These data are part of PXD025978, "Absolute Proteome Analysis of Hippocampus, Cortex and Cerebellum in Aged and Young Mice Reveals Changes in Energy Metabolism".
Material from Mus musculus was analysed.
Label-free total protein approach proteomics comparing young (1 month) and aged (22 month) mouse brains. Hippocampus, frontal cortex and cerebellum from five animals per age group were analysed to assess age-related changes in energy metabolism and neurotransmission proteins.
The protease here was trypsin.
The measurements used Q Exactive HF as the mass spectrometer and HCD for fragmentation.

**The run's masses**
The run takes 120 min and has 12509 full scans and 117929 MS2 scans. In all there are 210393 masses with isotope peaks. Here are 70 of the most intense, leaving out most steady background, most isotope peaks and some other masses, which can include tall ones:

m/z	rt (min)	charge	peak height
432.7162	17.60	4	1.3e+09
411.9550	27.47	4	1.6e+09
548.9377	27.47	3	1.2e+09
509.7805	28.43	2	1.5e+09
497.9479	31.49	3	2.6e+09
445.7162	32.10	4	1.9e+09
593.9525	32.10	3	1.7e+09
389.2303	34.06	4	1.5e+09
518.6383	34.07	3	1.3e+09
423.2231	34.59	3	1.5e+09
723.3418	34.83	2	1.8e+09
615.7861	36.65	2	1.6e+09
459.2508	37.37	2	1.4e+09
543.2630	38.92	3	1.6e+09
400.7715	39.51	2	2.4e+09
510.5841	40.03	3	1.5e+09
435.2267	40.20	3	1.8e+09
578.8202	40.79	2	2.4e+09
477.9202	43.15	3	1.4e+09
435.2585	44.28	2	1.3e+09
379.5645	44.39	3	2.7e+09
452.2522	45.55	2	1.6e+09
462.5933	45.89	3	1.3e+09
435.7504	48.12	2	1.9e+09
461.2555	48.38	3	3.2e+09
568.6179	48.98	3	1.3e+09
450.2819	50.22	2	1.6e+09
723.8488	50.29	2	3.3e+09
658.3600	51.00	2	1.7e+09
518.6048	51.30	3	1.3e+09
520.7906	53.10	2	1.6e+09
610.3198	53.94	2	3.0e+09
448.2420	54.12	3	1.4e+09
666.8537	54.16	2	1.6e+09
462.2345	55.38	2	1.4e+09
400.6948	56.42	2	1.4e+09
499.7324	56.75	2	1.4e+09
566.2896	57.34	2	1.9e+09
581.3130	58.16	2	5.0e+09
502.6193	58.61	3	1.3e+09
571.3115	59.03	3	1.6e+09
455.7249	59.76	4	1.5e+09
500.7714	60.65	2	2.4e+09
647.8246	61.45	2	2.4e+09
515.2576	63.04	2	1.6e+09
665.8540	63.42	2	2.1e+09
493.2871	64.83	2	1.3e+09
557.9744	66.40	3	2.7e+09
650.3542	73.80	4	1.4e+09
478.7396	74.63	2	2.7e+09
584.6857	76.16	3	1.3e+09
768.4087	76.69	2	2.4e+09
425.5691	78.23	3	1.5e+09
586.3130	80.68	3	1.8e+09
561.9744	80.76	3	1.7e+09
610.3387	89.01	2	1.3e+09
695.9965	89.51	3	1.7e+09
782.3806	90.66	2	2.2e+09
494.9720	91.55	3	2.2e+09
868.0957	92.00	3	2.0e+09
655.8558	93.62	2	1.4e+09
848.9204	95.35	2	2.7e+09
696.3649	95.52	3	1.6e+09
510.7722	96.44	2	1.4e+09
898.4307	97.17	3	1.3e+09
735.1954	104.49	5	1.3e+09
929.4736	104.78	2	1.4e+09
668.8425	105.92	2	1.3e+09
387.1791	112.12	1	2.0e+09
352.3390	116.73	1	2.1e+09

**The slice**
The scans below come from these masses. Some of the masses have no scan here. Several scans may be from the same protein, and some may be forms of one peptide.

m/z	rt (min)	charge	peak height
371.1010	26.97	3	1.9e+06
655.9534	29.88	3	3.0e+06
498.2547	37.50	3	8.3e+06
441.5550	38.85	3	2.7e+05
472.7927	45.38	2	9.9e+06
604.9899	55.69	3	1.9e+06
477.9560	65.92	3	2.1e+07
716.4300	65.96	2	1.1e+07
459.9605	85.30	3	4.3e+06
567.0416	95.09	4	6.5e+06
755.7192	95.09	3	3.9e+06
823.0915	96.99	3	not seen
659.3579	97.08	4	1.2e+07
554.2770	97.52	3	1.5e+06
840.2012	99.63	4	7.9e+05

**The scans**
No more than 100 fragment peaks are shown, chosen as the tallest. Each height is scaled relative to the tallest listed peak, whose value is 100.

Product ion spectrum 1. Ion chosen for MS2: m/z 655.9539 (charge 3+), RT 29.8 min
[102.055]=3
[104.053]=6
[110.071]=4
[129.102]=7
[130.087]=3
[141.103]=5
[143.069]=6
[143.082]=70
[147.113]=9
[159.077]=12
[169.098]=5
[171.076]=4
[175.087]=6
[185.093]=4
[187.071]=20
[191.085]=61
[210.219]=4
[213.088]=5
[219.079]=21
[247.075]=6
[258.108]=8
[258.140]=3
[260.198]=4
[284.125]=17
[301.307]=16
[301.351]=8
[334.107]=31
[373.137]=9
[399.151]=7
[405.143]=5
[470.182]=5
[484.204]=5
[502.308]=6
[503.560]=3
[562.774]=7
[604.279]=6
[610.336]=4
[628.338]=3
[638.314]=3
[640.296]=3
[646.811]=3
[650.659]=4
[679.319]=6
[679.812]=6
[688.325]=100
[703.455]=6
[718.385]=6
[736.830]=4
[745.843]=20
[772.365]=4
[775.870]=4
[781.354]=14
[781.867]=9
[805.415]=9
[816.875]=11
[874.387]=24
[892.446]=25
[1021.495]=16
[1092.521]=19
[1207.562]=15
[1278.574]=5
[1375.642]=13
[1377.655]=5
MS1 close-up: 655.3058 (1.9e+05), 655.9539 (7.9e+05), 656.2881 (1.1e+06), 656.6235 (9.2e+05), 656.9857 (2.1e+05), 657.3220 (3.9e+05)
Best hit: SMDAADPADAESSSEGAARK (99%)
Annotated peaks:
y1 +K 147.113
y5 502.308
y7 +SE 718.385
y8 +S 805.415
y9 +S 892.446
y10 +E 1021.495
y11 +A 1092.521
y12 +D 1207.562
y12++ 604.279
y13 +A 1278.574
y14 +P 1375.642
y14++ 688.325
y15++ +D 745.843
y16++ +A 781.354
y17++ +A 816.875
y18++ +D 874.387
b2 +SM 219.079
b3 +D 334.107
b4 +A 405.143
y1-H2O 129.102
y1-NH3 130.087
y14-H2O++ 679.319
y14-NH3++ 679.812
y15-H2O++ 736.830
a2 191.085
int(PA-CO) 141.103
int(AA) 143.082
int(DA-CO) 159.077
int(PA) 169.098
int(DP-CO) 185.093
int(DA) 187.071
int(DP) 213.088
int(MD) 247.075
int(DAA) 258.108
int(ADP) 284.125
int(DAAD) 373.137
int(DPAD) 399.151
int(PADAE) 484.204
Imm-E 102.055
Imm-M 104.053

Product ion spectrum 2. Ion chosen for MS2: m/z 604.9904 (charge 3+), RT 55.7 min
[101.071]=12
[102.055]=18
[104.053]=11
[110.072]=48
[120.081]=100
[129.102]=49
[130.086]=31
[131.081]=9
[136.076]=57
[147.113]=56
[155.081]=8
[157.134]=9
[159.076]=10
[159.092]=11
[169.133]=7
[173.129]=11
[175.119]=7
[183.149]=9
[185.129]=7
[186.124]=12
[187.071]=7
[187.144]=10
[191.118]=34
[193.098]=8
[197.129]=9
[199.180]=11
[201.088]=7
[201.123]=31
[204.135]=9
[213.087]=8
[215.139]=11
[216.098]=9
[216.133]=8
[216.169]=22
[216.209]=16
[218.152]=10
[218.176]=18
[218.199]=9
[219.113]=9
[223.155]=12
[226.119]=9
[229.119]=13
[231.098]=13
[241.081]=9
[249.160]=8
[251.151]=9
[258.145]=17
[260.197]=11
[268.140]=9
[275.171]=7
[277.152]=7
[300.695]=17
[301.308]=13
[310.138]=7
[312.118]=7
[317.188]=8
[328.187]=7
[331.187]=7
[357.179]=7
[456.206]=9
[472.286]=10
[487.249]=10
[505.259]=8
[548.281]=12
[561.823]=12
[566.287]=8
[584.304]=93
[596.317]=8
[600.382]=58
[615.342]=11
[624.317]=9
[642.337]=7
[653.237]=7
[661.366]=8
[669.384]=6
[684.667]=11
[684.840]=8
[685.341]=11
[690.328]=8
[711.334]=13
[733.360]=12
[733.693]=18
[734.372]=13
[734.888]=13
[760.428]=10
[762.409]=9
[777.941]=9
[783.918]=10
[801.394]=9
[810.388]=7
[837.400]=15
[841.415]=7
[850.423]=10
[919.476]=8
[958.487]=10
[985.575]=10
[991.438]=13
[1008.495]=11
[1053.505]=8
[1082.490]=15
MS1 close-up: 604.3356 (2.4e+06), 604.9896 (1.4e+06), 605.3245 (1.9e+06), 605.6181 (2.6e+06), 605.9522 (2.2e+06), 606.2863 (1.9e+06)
Best hit: EEAFTIHGTNLPVTRK (90%)
Annotated peaks:
y1 +K 147.113
y5 600.382
y5++ 300.695
y9 985.575
y10++ +H 561.823
y14++ 777.941
y1-H2O 129.102
y1-NH3 130.086
b2-H2O 241.081
b3-H2O 312.118
b10-H2O 1082.490
a1 102.055
a2 231.098
Imm-H 110.072
Imm-F 120.081
Probable second peptide in the scan: EAAGEGPVLYEDPPDQK/3 at m/z 605.62, with b2 201.088, y2 275.171, y4 487.249, y5 584.304, b8 711.334, y8 991.438

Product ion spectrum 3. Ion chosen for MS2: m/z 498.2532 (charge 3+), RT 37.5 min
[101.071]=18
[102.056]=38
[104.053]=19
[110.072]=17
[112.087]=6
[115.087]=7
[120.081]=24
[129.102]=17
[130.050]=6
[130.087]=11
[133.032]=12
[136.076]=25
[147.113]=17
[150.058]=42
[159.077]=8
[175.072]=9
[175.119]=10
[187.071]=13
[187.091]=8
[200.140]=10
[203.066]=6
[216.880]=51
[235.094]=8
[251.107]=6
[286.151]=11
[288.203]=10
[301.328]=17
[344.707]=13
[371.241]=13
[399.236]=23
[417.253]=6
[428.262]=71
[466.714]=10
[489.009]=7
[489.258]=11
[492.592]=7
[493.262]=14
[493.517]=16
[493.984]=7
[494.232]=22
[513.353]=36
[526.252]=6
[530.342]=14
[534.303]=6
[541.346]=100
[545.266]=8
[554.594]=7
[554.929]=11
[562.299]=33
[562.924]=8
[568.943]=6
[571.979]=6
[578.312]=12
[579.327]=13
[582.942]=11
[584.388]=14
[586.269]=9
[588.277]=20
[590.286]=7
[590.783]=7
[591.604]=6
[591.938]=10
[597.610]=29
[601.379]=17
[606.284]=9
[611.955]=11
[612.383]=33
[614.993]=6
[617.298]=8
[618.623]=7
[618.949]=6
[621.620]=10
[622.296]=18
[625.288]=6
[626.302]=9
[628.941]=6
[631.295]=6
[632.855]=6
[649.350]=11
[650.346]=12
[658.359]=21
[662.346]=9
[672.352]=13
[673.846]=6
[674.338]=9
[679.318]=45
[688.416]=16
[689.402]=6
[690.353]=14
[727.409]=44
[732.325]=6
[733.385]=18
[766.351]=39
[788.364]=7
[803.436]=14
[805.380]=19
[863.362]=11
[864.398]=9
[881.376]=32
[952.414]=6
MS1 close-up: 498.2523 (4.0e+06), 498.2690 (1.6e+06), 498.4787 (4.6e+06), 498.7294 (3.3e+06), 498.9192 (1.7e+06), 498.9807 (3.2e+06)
Best hit: RTLGLADSGQRSTM (90%)
Annotated peaks:
y1 +M 150.058
y2 +T 251.107
y5 +QRS 622.296
y6 +G 679.318
y7 +S 766.351
y8 +D 881.376
y9 +A 952.414
b3 +RTL 371.241
b4 +G 428.262
b5 +L 541.346
b6 +A 612.383
b7 +D 727.409
b11++ 578.312
b13++ +ST 672.352
y8-H2O 863.362
a5 513.353
a6 584.388
Imm-Q 101.071
Imm-M 104.053
Imm-R-NH3 112.087

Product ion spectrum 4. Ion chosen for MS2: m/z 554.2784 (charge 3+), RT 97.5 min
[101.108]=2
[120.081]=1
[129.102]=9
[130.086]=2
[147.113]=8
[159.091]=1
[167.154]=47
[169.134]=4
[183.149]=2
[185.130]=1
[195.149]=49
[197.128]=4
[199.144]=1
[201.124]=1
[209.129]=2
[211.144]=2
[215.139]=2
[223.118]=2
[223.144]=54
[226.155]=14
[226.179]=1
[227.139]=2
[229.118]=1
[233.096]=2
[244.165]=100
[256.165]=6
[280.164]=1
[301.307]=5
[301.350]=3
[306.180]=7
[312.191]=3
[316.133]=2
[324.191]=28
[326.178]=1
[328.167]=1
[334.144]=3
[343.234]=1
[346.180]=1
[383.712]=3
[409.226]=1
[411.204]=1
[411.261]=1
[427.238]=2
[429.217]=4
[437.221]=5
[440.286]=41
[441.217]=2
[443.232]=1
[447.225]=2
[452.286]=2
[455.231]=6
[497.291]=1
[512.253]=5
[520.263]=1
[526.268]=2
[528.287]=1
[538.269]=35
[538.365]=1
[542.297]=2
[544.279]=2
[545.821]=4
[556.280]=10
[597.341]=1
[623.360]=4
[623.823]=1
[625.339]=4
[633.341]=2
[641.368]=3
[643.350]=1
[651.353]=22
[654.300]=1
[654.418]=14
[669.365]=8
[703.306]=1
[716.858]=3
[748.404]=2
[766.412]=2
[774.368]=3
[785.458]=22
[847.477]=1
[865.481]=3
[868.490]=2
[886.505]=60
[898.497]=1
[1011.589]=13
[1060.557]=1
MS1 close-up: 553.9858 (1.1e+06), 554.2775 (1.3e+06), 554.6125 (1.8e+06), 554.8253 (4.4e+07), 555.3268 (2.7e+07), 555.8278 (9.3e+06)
Best hit: LDDAWDLLREATDK (55%)
Annotated peaks:
y1 +K 147.113
y9 1060.557
y10++ +W 623.823
y12++ +DA 716.858
y13++ +D 774.368
b2 +LD 229.118
y1-H2O 129.102
y1-NH3 130.086
a2 201.124
Imm-K 101.108
Imm-W 159.091

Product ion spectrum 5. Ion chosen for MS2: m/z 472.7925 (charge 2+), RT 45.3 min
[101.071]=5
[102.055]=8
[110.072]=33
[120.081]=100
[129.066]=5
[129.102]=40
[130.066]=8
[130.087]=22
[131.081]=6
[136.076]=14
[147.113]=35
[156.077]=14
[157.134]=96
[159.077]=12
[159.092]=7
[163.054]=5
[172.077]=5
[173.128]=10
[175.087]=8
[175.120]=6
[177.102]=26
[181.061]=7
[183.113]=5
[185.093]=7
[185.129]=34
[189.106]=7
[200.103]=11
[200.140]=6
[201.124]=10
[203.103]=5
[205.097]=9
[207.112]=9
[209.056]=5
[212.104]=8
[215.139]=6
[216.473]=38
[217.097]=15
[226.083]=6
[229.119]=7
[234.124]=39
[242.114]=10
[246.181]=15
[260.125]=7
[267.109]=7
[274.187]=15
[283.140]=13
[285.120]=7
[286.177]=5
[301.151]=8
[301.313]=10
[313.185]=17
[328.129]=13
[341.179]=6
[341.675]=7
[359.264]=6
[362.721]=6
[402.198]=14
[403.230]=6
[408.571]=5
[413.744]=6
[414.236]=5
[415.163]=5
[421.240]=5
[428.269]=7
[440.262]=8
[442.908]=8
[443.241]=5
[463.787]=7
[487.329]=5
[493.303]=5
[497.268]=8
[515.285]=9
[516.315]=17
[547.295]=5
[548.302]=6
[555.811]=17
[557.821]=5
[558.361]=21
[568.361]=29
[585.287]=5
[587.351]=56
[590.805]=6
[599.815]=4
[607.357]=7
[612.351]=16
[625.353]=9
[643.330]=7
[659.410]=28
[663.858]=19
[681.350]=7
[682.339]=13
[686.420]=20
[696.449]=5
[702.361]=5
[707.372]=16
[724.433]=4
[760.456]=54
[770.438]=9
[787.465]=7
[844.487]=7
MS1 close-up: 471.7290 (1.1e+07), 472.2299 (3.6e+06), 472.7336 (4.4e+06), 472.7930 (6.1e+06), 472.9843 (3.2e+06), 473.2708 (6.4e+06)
Best hit: ALTTAQIVK (99%)
Annotated peaks:
y1 +K 147.113
y2 +V 246.181
y3 +I 359.264
y4 +Q 487.329
y5 +A 558.361
y6 +T 659.410
y7 +T 760.456
b2 +AL 185.129
b3 +T 286.177
y1-H2O 129.102
y1-NH3 130.087
y8-H2O++ 428.269
a2 157.134
parent-H2O++ 463.787
int(TAQ-H2O) 283.140
int(TAQ) 301.151
int(AQI) 313.185
int(TTAQ) 402.198
int(TAQI) 414.236
Imm-Q 101.071

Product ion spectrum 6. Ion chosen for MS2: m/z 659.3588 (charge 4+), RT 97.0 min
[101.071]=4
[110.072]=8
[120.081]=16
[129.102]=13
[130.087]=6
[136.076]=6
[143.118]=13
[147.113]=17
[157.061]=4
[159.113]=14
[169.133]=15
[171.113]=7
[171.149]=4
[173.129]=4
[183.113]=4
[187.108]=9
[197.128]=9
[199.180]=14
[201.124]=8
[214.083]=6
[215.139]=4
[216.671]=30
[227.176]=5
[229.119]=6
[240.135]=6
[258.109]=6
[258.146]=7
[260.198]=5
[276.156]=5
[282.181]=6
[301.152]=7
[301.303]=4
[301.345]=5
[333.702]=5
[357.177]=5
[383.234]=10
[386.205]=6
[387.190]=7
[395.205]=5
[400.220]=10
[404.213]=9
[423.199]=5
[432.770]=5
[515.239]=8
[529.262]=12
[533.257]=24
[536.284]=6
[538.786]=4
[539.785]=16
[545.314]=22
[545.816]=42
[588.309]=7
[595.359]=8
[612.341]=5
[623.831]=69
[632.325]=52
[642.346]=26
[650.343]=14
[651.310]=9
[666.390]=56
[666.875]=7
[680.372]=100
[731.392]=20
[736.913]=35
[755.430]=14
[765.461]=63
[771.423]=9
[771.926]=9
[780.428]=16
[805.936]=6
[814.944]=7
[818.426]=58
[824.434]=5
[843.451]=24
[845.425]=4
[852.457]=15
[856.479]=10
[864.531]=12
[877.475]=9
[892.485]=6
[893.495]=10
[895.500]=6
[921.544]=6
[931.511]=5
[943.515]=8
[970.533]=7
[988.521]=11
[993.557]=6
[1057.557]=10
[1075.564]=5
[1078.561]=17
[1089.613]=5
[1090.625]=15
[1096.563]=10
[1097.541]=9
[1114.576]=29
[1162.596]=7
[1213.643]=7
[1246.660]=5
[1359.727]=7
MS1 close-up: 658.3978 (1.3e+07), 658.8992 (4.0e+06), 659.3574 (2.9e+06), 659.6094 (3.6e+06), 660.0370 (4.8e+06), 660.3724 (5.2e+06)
Best hit: no peptide assigned

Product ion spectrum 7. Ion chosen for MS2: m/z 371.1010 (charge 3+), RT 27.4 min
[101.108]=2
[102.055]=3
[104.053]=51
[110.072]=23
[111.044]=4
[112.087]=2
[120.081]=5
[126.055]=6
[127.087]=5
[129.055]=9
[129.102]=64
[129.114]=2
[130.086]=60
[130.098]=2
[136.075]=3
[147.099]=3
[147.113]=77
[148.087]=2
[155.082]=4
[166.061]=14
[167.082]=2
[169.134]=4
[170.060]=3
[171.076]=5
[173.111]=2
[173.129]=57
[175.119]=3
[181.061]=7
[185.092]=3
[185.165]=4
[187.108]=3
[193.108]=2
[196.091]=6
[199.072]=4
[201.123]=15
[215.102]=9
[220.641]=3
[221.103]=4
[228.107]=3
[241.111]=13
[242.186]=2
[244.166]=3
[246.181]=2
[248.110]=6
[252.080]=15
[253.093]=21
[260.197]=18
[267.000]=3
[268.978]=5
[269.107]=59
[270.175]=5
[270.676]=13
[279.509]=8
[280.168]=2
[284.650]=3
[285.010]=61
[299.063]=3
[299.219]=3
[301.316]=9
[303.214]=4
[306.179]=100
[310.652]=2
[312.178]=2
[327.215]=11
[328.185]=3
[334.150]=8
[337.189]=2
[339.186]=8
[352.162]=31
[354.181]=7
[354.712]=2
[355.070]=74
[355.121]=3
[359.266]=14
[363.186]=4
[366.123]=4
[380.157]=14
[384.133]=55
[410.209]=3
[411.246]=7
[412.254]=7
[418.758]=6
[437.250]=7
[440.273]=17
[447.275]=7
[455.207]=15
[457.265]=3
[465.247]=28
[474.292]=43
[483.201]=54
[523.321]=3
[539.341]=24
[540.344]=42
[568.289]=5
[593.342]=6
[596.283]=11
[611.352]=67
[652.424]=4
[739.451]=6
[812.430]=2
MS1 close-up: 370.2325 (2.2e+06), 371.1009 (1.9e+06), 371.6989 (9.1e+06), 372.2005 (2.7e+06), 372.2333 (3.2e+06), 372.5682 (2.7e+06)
Best hit: no reliable match

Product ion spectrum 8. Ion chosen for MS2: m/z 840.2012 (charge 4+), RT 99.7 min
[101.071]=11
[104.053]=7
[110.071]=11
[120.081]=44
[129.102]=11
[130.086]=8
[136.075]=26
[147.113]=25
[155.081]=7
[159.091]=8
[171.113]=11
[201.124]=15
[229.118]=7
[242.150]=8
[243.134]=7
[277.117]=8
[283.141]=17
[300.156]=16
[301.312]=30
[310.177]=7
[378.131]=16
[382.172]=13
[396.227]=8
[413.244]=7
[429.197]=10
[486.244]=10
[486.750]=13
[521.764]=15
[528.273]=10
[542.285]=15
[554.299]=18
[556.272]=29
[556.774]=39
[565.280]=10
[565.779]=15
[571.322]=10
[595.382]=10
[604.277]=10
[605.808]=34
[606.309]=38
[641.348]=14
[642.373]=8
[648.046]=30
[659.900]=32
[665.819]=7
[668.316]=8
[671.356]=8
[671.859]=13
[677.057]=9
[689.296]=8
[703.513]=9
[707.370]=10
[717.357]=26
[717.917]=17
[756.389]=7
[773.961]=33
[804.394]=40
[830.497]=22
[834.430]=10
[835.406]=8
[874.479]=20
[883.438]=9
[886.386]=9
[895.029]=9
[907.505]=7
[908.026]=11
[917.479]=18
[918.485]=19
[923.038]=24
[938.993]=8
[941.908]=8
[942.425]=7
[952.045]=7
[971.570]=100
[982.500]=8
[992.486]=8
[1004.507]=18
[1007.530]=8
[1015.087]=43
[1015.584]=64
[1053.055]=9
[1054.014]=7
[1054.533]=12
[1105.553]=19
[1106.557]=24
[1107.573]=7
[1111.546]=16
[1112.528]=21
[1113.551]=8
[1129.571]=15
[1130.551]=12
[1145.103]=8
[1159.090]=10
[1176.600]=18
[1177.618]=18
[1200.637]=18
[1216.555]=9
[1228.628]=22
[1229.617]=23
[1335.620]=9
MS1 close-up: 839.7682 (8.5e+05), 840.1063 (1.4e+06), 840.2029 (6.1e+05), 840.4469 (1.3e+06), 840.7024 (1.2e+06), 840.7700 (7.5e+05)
Best hit: IGELEVGQM[+15.9949]ENISPGQIIDEPIRPVNIPRK (90%)
Annotated peaks:
y1 +K 147.113
y10++ 595.382
y11++ +E 659.900
y13++ +ID 773.961
y14++ +I 830.497
y16++ +GQ 923.038
y17++ +P 971.570
y17+++ 648.046
y18++ +S 1015.087
y18+++ 677.057
b2 +IG 171.113
b3 +E 300.156
b4 +L 413.244
b5 +E 542.285
b6 +V 641.348
b11 1216.555
y1-H2O 129.102
y1-NH3 130.086
int(PGQ) 283.141
int(PGQI) 396.227
int(GELE) 429.197
Imm-Q 101.071
Imm-M 104.053
y18++ M+1 1015.584
Probable second peptide in the scan: EVVRSAEEAASVLATSISPEQCIK/3 at m/z 839.77, with b2 229.118, b5 571.322, y6 717.357, y7 804.394, y8 917.479, y9 1004.507, y10 1105.553, y11 1176.600

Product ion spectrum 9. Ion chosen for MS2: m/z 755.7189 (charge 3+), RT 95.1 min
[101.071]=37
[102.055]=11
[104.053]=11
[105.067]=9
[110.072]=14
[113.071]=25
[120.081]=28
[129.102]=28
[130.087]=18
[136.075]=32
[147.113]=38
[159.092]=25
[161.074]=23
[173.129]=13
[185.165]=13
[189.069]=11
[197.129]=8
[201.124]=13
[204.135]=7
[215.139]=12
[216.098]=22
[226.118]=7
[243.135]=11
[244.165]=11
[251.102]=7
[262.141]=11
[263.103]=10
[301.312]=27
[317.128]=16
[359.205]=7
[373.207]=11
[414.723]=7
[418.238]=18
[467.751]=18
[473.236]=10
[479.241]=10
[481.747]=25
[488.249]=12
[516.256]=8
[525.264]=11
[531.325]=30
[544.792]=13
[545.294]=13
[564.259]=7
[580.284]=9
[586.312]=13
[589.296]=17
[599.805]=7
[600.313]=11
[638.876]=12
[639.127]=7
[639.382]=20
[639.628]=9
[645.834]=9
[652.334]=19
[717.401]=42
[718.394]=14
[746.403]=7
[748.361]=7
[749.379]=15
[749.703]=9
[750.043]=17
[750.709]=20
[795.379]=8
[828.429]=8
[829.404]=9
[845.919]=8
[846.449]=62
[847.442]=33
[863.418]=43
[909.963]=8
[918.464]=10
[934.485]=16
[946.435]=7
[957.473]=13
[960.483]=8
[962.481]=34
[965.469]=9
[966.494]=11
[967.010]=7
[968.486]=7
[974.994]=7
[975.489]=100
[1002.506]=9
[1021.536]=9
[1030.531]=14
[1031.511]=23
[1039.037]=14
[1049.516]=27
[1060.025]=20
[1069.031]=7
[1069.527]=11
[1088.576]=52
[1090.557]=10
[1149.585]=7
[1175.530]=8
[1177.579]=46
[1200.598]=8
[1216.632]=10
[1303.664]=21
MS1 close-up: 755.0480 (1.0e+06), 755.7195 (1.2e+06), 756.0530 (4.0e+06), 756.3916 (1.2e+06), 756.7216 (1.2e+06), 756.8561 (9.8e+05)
Best hit: GMQIRYNVSQLEEWLRDK (99%)
Annotated peaks:
y1 +K 147.113
y2 +D 262.141
y3 +R 418.238
y4 +L 531.325
y5 +W 717.401
y5++ 359.205
y6 +E 846.449
y7 +E 975.489
y7++ 488.249
y8 +L 1088.576
y8++ 544.792
y9 +Q 1216.632
y10 +S 1303.664
y10++ 652.334
y14++ 918.464
y16++ +QI 1039.037
b2 +GM 189.069
b3 +Q 317.128
b5 +IR 586.312
b6 +Y 749.379
b7 +N 863.418
b8 +V 962.481
b8++ 481.747
b9 +S 1049.516
b9++ 525.264
b10 +Q 1177.579
b10++ 589.296
b11++ +L 645.834
b16++ 1002.506
b17++ +D 1060.025
y1-H2O 129.102
y1-NH3 130.087
y6-H2O 828.429
y6-H2O++ 414.723
y7-H2O 957.473
y7-H2O++ 479.241
y9-NH3++ 600.313
y14-NH3++ 909.963
y15-NH3++ 966.494
y16-NH3++ 1030.531
b8-NH3++ 473.236
b9-H2O 1031.511
b9-H2O++ 516.256
b10-H2O++ 580.284
a2 161.074
a10 1149.585
parent-NH3+++ 750.043
int(LE-CO) 215.139
int(SQ) 216.098
int(LE) 243.135
Imm-Q 101.071
Imm-E 102.055
Imm-M 104.053
Imm-Y 136.075
Imm-W 159.092
y8++ M+1 545.294

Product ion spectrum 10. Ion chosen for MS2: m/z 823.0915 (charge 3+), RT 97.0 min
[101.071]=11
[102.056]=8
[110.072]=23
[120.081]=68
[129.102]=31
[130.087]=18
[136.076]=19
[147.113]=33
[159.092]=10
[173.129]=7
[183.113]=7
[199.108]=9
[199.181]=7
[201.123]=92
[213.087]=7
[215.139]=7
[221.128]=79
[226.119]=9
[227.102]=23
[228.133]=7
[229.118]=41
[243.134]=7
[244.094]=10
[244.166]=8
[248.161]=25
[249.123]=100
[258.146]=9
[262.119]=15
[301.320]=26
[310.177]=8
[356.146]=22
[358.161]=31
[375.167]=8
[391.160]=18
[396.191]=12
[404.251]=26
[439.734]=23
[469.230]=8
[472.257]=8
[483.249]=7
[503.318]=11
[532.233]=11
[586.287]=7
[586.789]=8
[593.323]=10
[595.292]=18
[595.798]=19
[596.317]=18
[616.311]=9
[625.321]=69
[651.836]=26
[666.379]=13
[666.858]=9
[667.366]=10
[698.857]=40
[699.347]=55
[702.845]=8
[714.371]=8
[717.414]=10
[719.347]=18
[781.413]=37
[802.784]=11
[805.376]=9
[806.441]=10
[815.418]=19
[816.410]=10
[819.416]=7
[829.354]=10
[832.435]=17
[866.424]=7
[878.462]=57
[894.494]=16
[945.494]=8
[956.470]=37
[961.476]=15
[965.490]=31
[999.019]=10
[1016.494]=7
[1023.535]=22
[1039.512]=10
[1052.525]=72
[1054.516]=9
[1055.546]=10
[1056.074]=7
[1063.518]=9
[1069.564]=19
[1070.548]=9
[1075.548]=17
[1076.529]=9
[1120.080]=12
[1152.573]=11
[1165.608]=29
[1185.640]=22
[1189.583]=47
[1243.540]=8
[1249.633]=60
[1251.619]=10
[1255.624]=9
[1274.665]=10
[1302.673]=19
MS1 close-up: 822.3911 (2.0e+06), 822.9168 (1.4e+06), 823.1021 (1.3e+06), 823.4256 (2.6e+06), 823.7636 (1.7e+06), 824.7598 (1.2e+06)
Best hit: DIEISRTPYNILSSPDYVGVTK (99%)
Annotated peaks:
y1 +K 147.113
y2 +T 248.161
y4 +GV 404.251
y5 +V 503.318
y6 +Y 666.379
y7 +D 781.413
y8 +P 878.462
y8++ 439.734
y9 +S 965.490
y9++ 483.249
y10 +S 1052.525
y11 +L 1165.608
y18++ 999.019
y19++ +I 1055.546
y20++ +E 1120.080
b2 +DI 229.118
b3 +E 358.161
b6 +ISR 714.371
b7 +T 815.418
b9 +PY 1075.548
b10 +N 1189.583
b10++ 595.292
b11 +I 1302.673
b11++ 651.836
y1-H2O 129.102
y1-NH3 130.087
b10-H2O++ 586.287
b10-NH3++ 586.789
b21-NH3++ 1152.573
a2 201.123
a11 1274.665
int(GVT) 258.146
int(PYN) 375.167
Imm-E 102.056
Imm-Y 136.076
b10++ M+1 595.798

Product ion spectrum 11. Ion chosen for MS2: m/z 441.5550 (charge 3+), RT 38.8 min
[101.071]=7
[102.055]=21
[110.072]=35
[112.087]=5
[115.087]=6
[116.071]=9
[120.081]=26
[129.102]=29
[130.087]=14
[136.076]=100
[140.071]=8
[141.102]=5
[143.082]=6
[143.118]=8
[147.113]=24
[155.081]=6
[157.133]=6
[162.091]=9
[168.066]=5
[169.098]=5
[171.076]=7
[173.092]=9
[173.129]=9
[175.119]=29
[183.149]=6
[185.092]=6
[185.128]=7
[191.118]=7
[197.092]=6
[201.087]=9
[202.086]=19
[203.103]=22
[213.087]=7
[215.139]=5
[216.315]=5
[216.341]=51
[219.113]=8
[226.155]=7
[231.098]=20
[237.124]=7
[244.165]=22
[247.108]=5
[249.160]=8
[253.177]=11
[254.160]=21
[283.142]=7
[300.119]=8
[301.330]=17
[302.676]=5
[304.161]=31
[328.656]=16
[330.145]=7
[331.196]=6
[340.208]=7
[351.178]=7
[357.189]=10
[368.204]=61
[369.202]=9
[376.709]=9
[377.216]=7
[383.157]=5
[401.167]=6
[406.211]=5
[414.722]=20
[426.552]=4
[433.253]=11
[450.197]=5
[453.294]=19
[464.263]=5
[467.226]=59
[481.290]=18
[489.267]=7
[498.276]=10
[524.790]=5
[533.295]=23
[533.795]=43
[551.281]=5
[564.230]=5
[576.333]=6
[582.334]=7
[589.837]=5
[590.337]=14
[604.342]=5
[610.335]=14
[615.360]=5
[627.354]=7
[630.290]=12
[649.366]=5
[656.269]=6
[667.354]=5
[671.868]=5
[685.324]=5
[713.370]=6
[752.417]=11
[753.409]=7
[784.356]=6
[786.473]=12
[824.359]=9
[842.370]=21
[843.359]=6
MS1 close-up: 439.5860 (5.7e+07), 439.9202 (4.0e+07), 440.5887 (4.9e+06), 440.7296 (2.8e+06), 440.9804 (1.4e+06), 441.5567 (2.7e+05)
Best hit: no peptide assigned

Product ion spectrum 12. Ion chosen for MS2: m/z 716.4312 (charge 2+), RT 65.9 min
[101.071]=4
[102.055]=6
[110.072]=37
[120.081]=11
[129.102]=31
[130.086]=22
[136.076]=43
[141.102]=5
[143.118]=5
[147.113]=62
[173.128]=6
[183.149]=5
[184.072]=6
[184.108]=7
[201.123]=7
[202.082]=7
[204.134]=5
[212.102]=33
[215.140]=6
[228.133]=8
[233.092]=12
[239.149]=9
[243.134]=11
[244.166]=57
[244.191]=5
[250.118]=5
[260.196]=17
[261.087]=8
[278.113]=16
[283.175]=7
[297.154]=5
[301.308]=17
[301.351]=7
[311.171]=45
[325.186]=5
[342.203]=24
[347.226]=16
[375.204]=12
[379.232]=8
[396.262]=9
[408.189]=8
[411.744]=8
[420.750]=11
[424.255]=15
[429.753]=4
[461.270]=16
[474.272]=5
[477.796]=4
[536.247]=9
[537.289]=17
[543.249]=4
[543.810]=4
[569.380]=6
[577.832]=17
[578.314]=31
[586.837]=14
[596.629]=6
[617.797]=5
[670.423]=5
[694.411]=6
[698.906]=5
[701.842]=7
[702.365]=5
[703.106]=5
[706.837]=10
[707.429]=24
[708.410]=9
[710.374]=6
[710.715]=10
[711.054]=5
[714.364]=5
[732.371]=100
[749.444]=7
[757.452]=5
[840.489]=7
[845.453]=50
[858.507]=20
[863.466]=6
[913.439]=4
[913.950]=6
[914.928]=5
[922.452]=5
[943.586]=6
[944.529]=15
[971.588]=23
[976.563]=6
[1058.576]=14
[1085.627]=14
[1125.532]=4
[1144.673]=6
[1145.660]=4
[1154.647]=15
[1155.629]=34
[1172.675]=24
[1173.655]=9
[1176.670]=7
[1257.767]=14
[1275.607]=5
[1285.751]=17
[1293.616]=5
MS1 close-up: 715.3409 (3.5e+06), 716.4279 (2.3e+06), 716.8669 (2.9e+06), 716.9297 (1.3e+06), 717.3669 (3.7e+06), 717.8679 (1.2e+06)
Best hit: VRSLLTSTINSIK (99%)
Annotated peaks:
y1 +K 147.113
y2 +I 260.196
y3 +S 347.226
y4 +N 461.270
y8 863.466
y9 +L 976.563
y11 +SL 1176.670
b5 569.380
b6 +T 670.423
b7 +S 757.452
b7++ 379.232
b8 +T 858.507
b8++ 429.753
b9 +I 971.588
b10 +N 1085.627
b11 +S 1172.675
b11++ 586.837
b12 +I 1285.751
y1-H2O 129.102
y1-NH3 130.086
b2-NH3 239.149
b8-H2O 840.489
b8-H2O++ 420.750
b11-H2O 1154.647
b11-NH3 1155.629
b11-H2O++ 577.832
b11-NH3++ 578.314
a9 943.586
parent-H2O++ 707.429
Probable second peptide in the scan: YNPNVLPVQCTGK/2 at m/z 716.87, with y2 204.134, b2 278.113, y4 408.189, y5 536.247, y7 732.371, y8 845.453

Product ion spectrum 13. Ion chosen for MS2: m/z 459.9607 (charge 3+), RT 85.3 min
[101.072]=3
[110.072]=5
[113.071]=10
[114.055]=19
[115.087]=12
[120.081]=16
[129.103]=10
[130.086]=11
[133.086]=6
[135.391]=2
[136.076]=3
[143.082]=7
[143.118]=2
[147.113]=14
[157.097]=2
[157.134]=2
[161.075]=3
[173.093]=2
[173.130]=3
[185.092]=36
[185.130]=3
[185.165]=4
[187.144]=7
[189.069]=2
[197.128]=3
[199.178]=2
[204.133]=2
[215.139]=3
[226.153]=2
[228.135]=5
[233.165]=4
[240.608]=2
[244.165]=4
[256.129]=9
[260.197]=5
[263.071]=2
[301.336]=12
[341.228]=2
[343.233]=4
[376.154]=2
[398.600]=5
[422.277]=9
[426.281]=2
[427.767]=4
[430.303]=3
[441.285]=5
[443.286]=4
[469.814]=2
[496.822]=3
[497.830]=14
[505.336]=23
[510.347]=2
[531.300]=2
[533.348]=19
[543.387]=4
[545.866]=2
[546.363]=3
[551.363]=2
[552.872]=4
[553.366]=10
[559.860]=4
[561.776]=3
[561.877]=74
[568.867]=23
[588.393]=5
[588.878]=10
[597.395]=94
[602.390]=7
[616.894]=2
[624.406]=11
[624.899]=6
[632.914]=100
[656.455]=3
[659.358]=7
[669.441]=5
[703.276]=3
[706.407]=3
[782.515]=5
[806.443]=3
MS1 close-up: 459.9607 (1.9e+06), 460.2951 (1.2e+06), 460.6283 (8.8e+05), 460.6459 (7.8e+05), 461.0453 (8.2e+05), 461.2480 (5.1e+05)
Best hit: [+42.0106]-AAALARLGLRPVK (99%)
Annotated peaks:
y1 +K 147.113
y3 +PV 343.233
y6 +GLR 669.441
y8++ +RL 469.814
y9++ +A 505.336
y10++ +L 561.877
y11++ +A 597.395
y11+++ 398.600
y12++ +A 632.914
y12+++ 422.277
b1 +[+42.0106]-A 114.055
b2 +A 185.092
b3 +A 256.129
y1-H2O 129.103
y1-NH3 130.086
y9-NH3++ 496.822
y10-NH3++ 553.366
y11-NH3++ 588.878
y12-NH3++ 624.406
a2 157.097
a3 228.135
int(AA-CO) 115.087
int(AA) 143.082
int(AL-CO) 157.134
int(AL) 185.130
int(PV) 197.128
int(LAR) 341.228

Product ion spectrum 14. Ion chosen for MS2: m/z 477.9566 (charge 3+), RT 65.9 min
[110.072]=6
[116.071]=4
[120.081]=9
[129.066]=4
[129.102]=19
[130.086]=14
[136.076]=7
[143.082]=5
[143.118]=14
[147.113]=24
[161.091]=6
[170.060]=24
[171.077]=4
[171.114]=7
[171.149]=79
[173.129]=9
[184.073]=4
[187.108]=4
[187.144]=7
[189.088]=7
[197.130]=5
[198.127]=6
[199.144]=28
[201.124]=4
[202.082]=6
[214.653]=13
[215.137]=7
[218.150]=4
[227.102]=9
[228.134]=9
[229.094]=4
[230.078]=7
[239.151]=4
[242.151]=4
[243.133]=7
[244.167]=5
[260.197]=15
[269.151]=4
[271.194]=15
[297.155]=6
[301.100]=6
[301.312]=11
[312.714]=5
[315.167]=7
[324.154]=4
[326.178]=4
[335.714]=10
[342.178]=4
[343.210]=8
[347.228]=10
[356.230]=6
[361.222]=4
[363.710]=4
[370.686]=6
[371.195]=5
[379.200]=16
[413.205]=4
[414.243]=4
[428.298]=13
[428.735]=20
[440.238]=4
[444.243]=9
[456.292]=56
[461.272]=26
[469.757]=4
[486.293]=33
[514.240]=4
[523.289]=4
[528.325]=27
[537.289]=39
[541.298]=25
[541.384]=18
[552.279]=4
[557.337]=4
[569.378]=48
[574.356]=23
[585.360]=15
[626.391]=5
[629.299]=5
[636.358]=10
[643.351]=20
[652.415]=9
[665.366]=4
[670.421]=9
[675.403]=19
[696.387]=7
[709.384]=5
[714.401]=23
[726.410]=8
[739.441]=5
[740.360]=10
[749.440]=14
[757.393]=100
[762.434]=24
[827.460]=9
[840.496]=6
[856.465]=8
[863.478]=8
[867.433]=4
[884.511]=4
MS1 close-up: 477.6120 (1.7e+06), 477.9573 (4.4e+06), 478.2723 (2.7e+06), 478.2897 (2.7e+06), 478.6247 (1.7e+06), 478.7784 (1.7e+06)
Same neutral mass as scan 12, in a different charge state and at about the same time. Shared peaks include that scan's b5, b6, y1, y2, y3, y4 and y8.
Best hit: VRSLLTSTINSIK (99%)
Annotated peaks:
y1 +K 147.113
y2 +I 260.197
y3 +S 347.228
y4 +N 461.272
y5 +I 574.356
y6 +T 675.403
y7 +S 762.434
y8 +T 863.478
b3 +VRS 343.210
b4 +L 456.292
b5 +L 569.378
b6 +T 670.421
b6++ 335.714
b9++ +STI 486.293
y1-H2O 129.102
y1-NH3 130.086
y4-NH3 444.243
b2-NH3 239.151
b2-NH3++ 120.081
b3-NH3 326.178
b6-H2O 652.415
b7-H2O 739.441
b8-H2O 840.496
a4 428.298
a5 541.384
int(INS-H2O) 297.155
int(INS) 315.167
Probable second peptide in the scan: AGIEVPEIK/2 at m/z 478.28, with b2 129.066, b3 242.151, b4 371.195, y5 585.360, y6 714.401, y8 884.511

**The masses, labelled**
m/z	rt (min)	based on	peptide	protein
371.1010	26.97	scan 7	unknown	-
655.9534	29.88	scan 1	SMDAADPADAESSSEGAARK	Cybrd1
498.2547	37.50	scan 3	RTLGLADSGQRSTM	Cybrd1
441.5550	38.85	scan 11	unknown	-
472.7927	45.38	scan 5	ALTTAQIVK	Myo5a
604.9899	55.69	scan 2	EEAFTIHGTNLPVTRK	Lama2
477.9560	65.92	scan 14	VRSLLTSTINSIK	Myo5a
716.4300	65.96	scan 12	VRSLLTSTINSIK	Myo5a
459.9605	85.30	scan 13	[+42.0106]-AAALARLGLRPVK	Mrpl53
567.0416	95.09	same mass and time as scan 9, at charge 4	GMQIRYNVSQLEEWLRDK	Myo5a
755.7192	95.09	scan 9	GMQIRYNVSQLEEWLRDK	Myo5a
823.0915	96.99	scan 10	DIEISRTPYNILSSPDYVGVTK	Lama2
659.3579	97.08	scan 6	unknown	-
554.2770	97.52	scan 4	LDDAWDLLREATDK (uncertain)	Lama2, if the peptide is right
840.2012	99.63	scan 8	IGELEVGQM[+15.9949]ENISPGQIIDEPIRPVNIPRK	Myo5a

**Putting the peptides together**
- Scans 1 and 3: 2 peptides of Plasma membrane ascorbate-dependent reductase CYBRD1 (Cybrd1, Q925G2). These scans cover residues 257-290 of its 290 residues.
- Scans 2 and 10: 2 peptides of Laminin subunit alpha-2 (Lama2, Q60675). These scans cover residues 653-668 and 2494-2515 of its 3118 residues. Scan 4 may belong here too.
- Scans 5, 8, 9, 12 and 14: 4 peptides of Unconventional myosin-Va (Myo5a, Q99104). These scans cover residues 1438-1467, 1527-1539, 1714-1731 and 1771-1779 of its 1853 residues.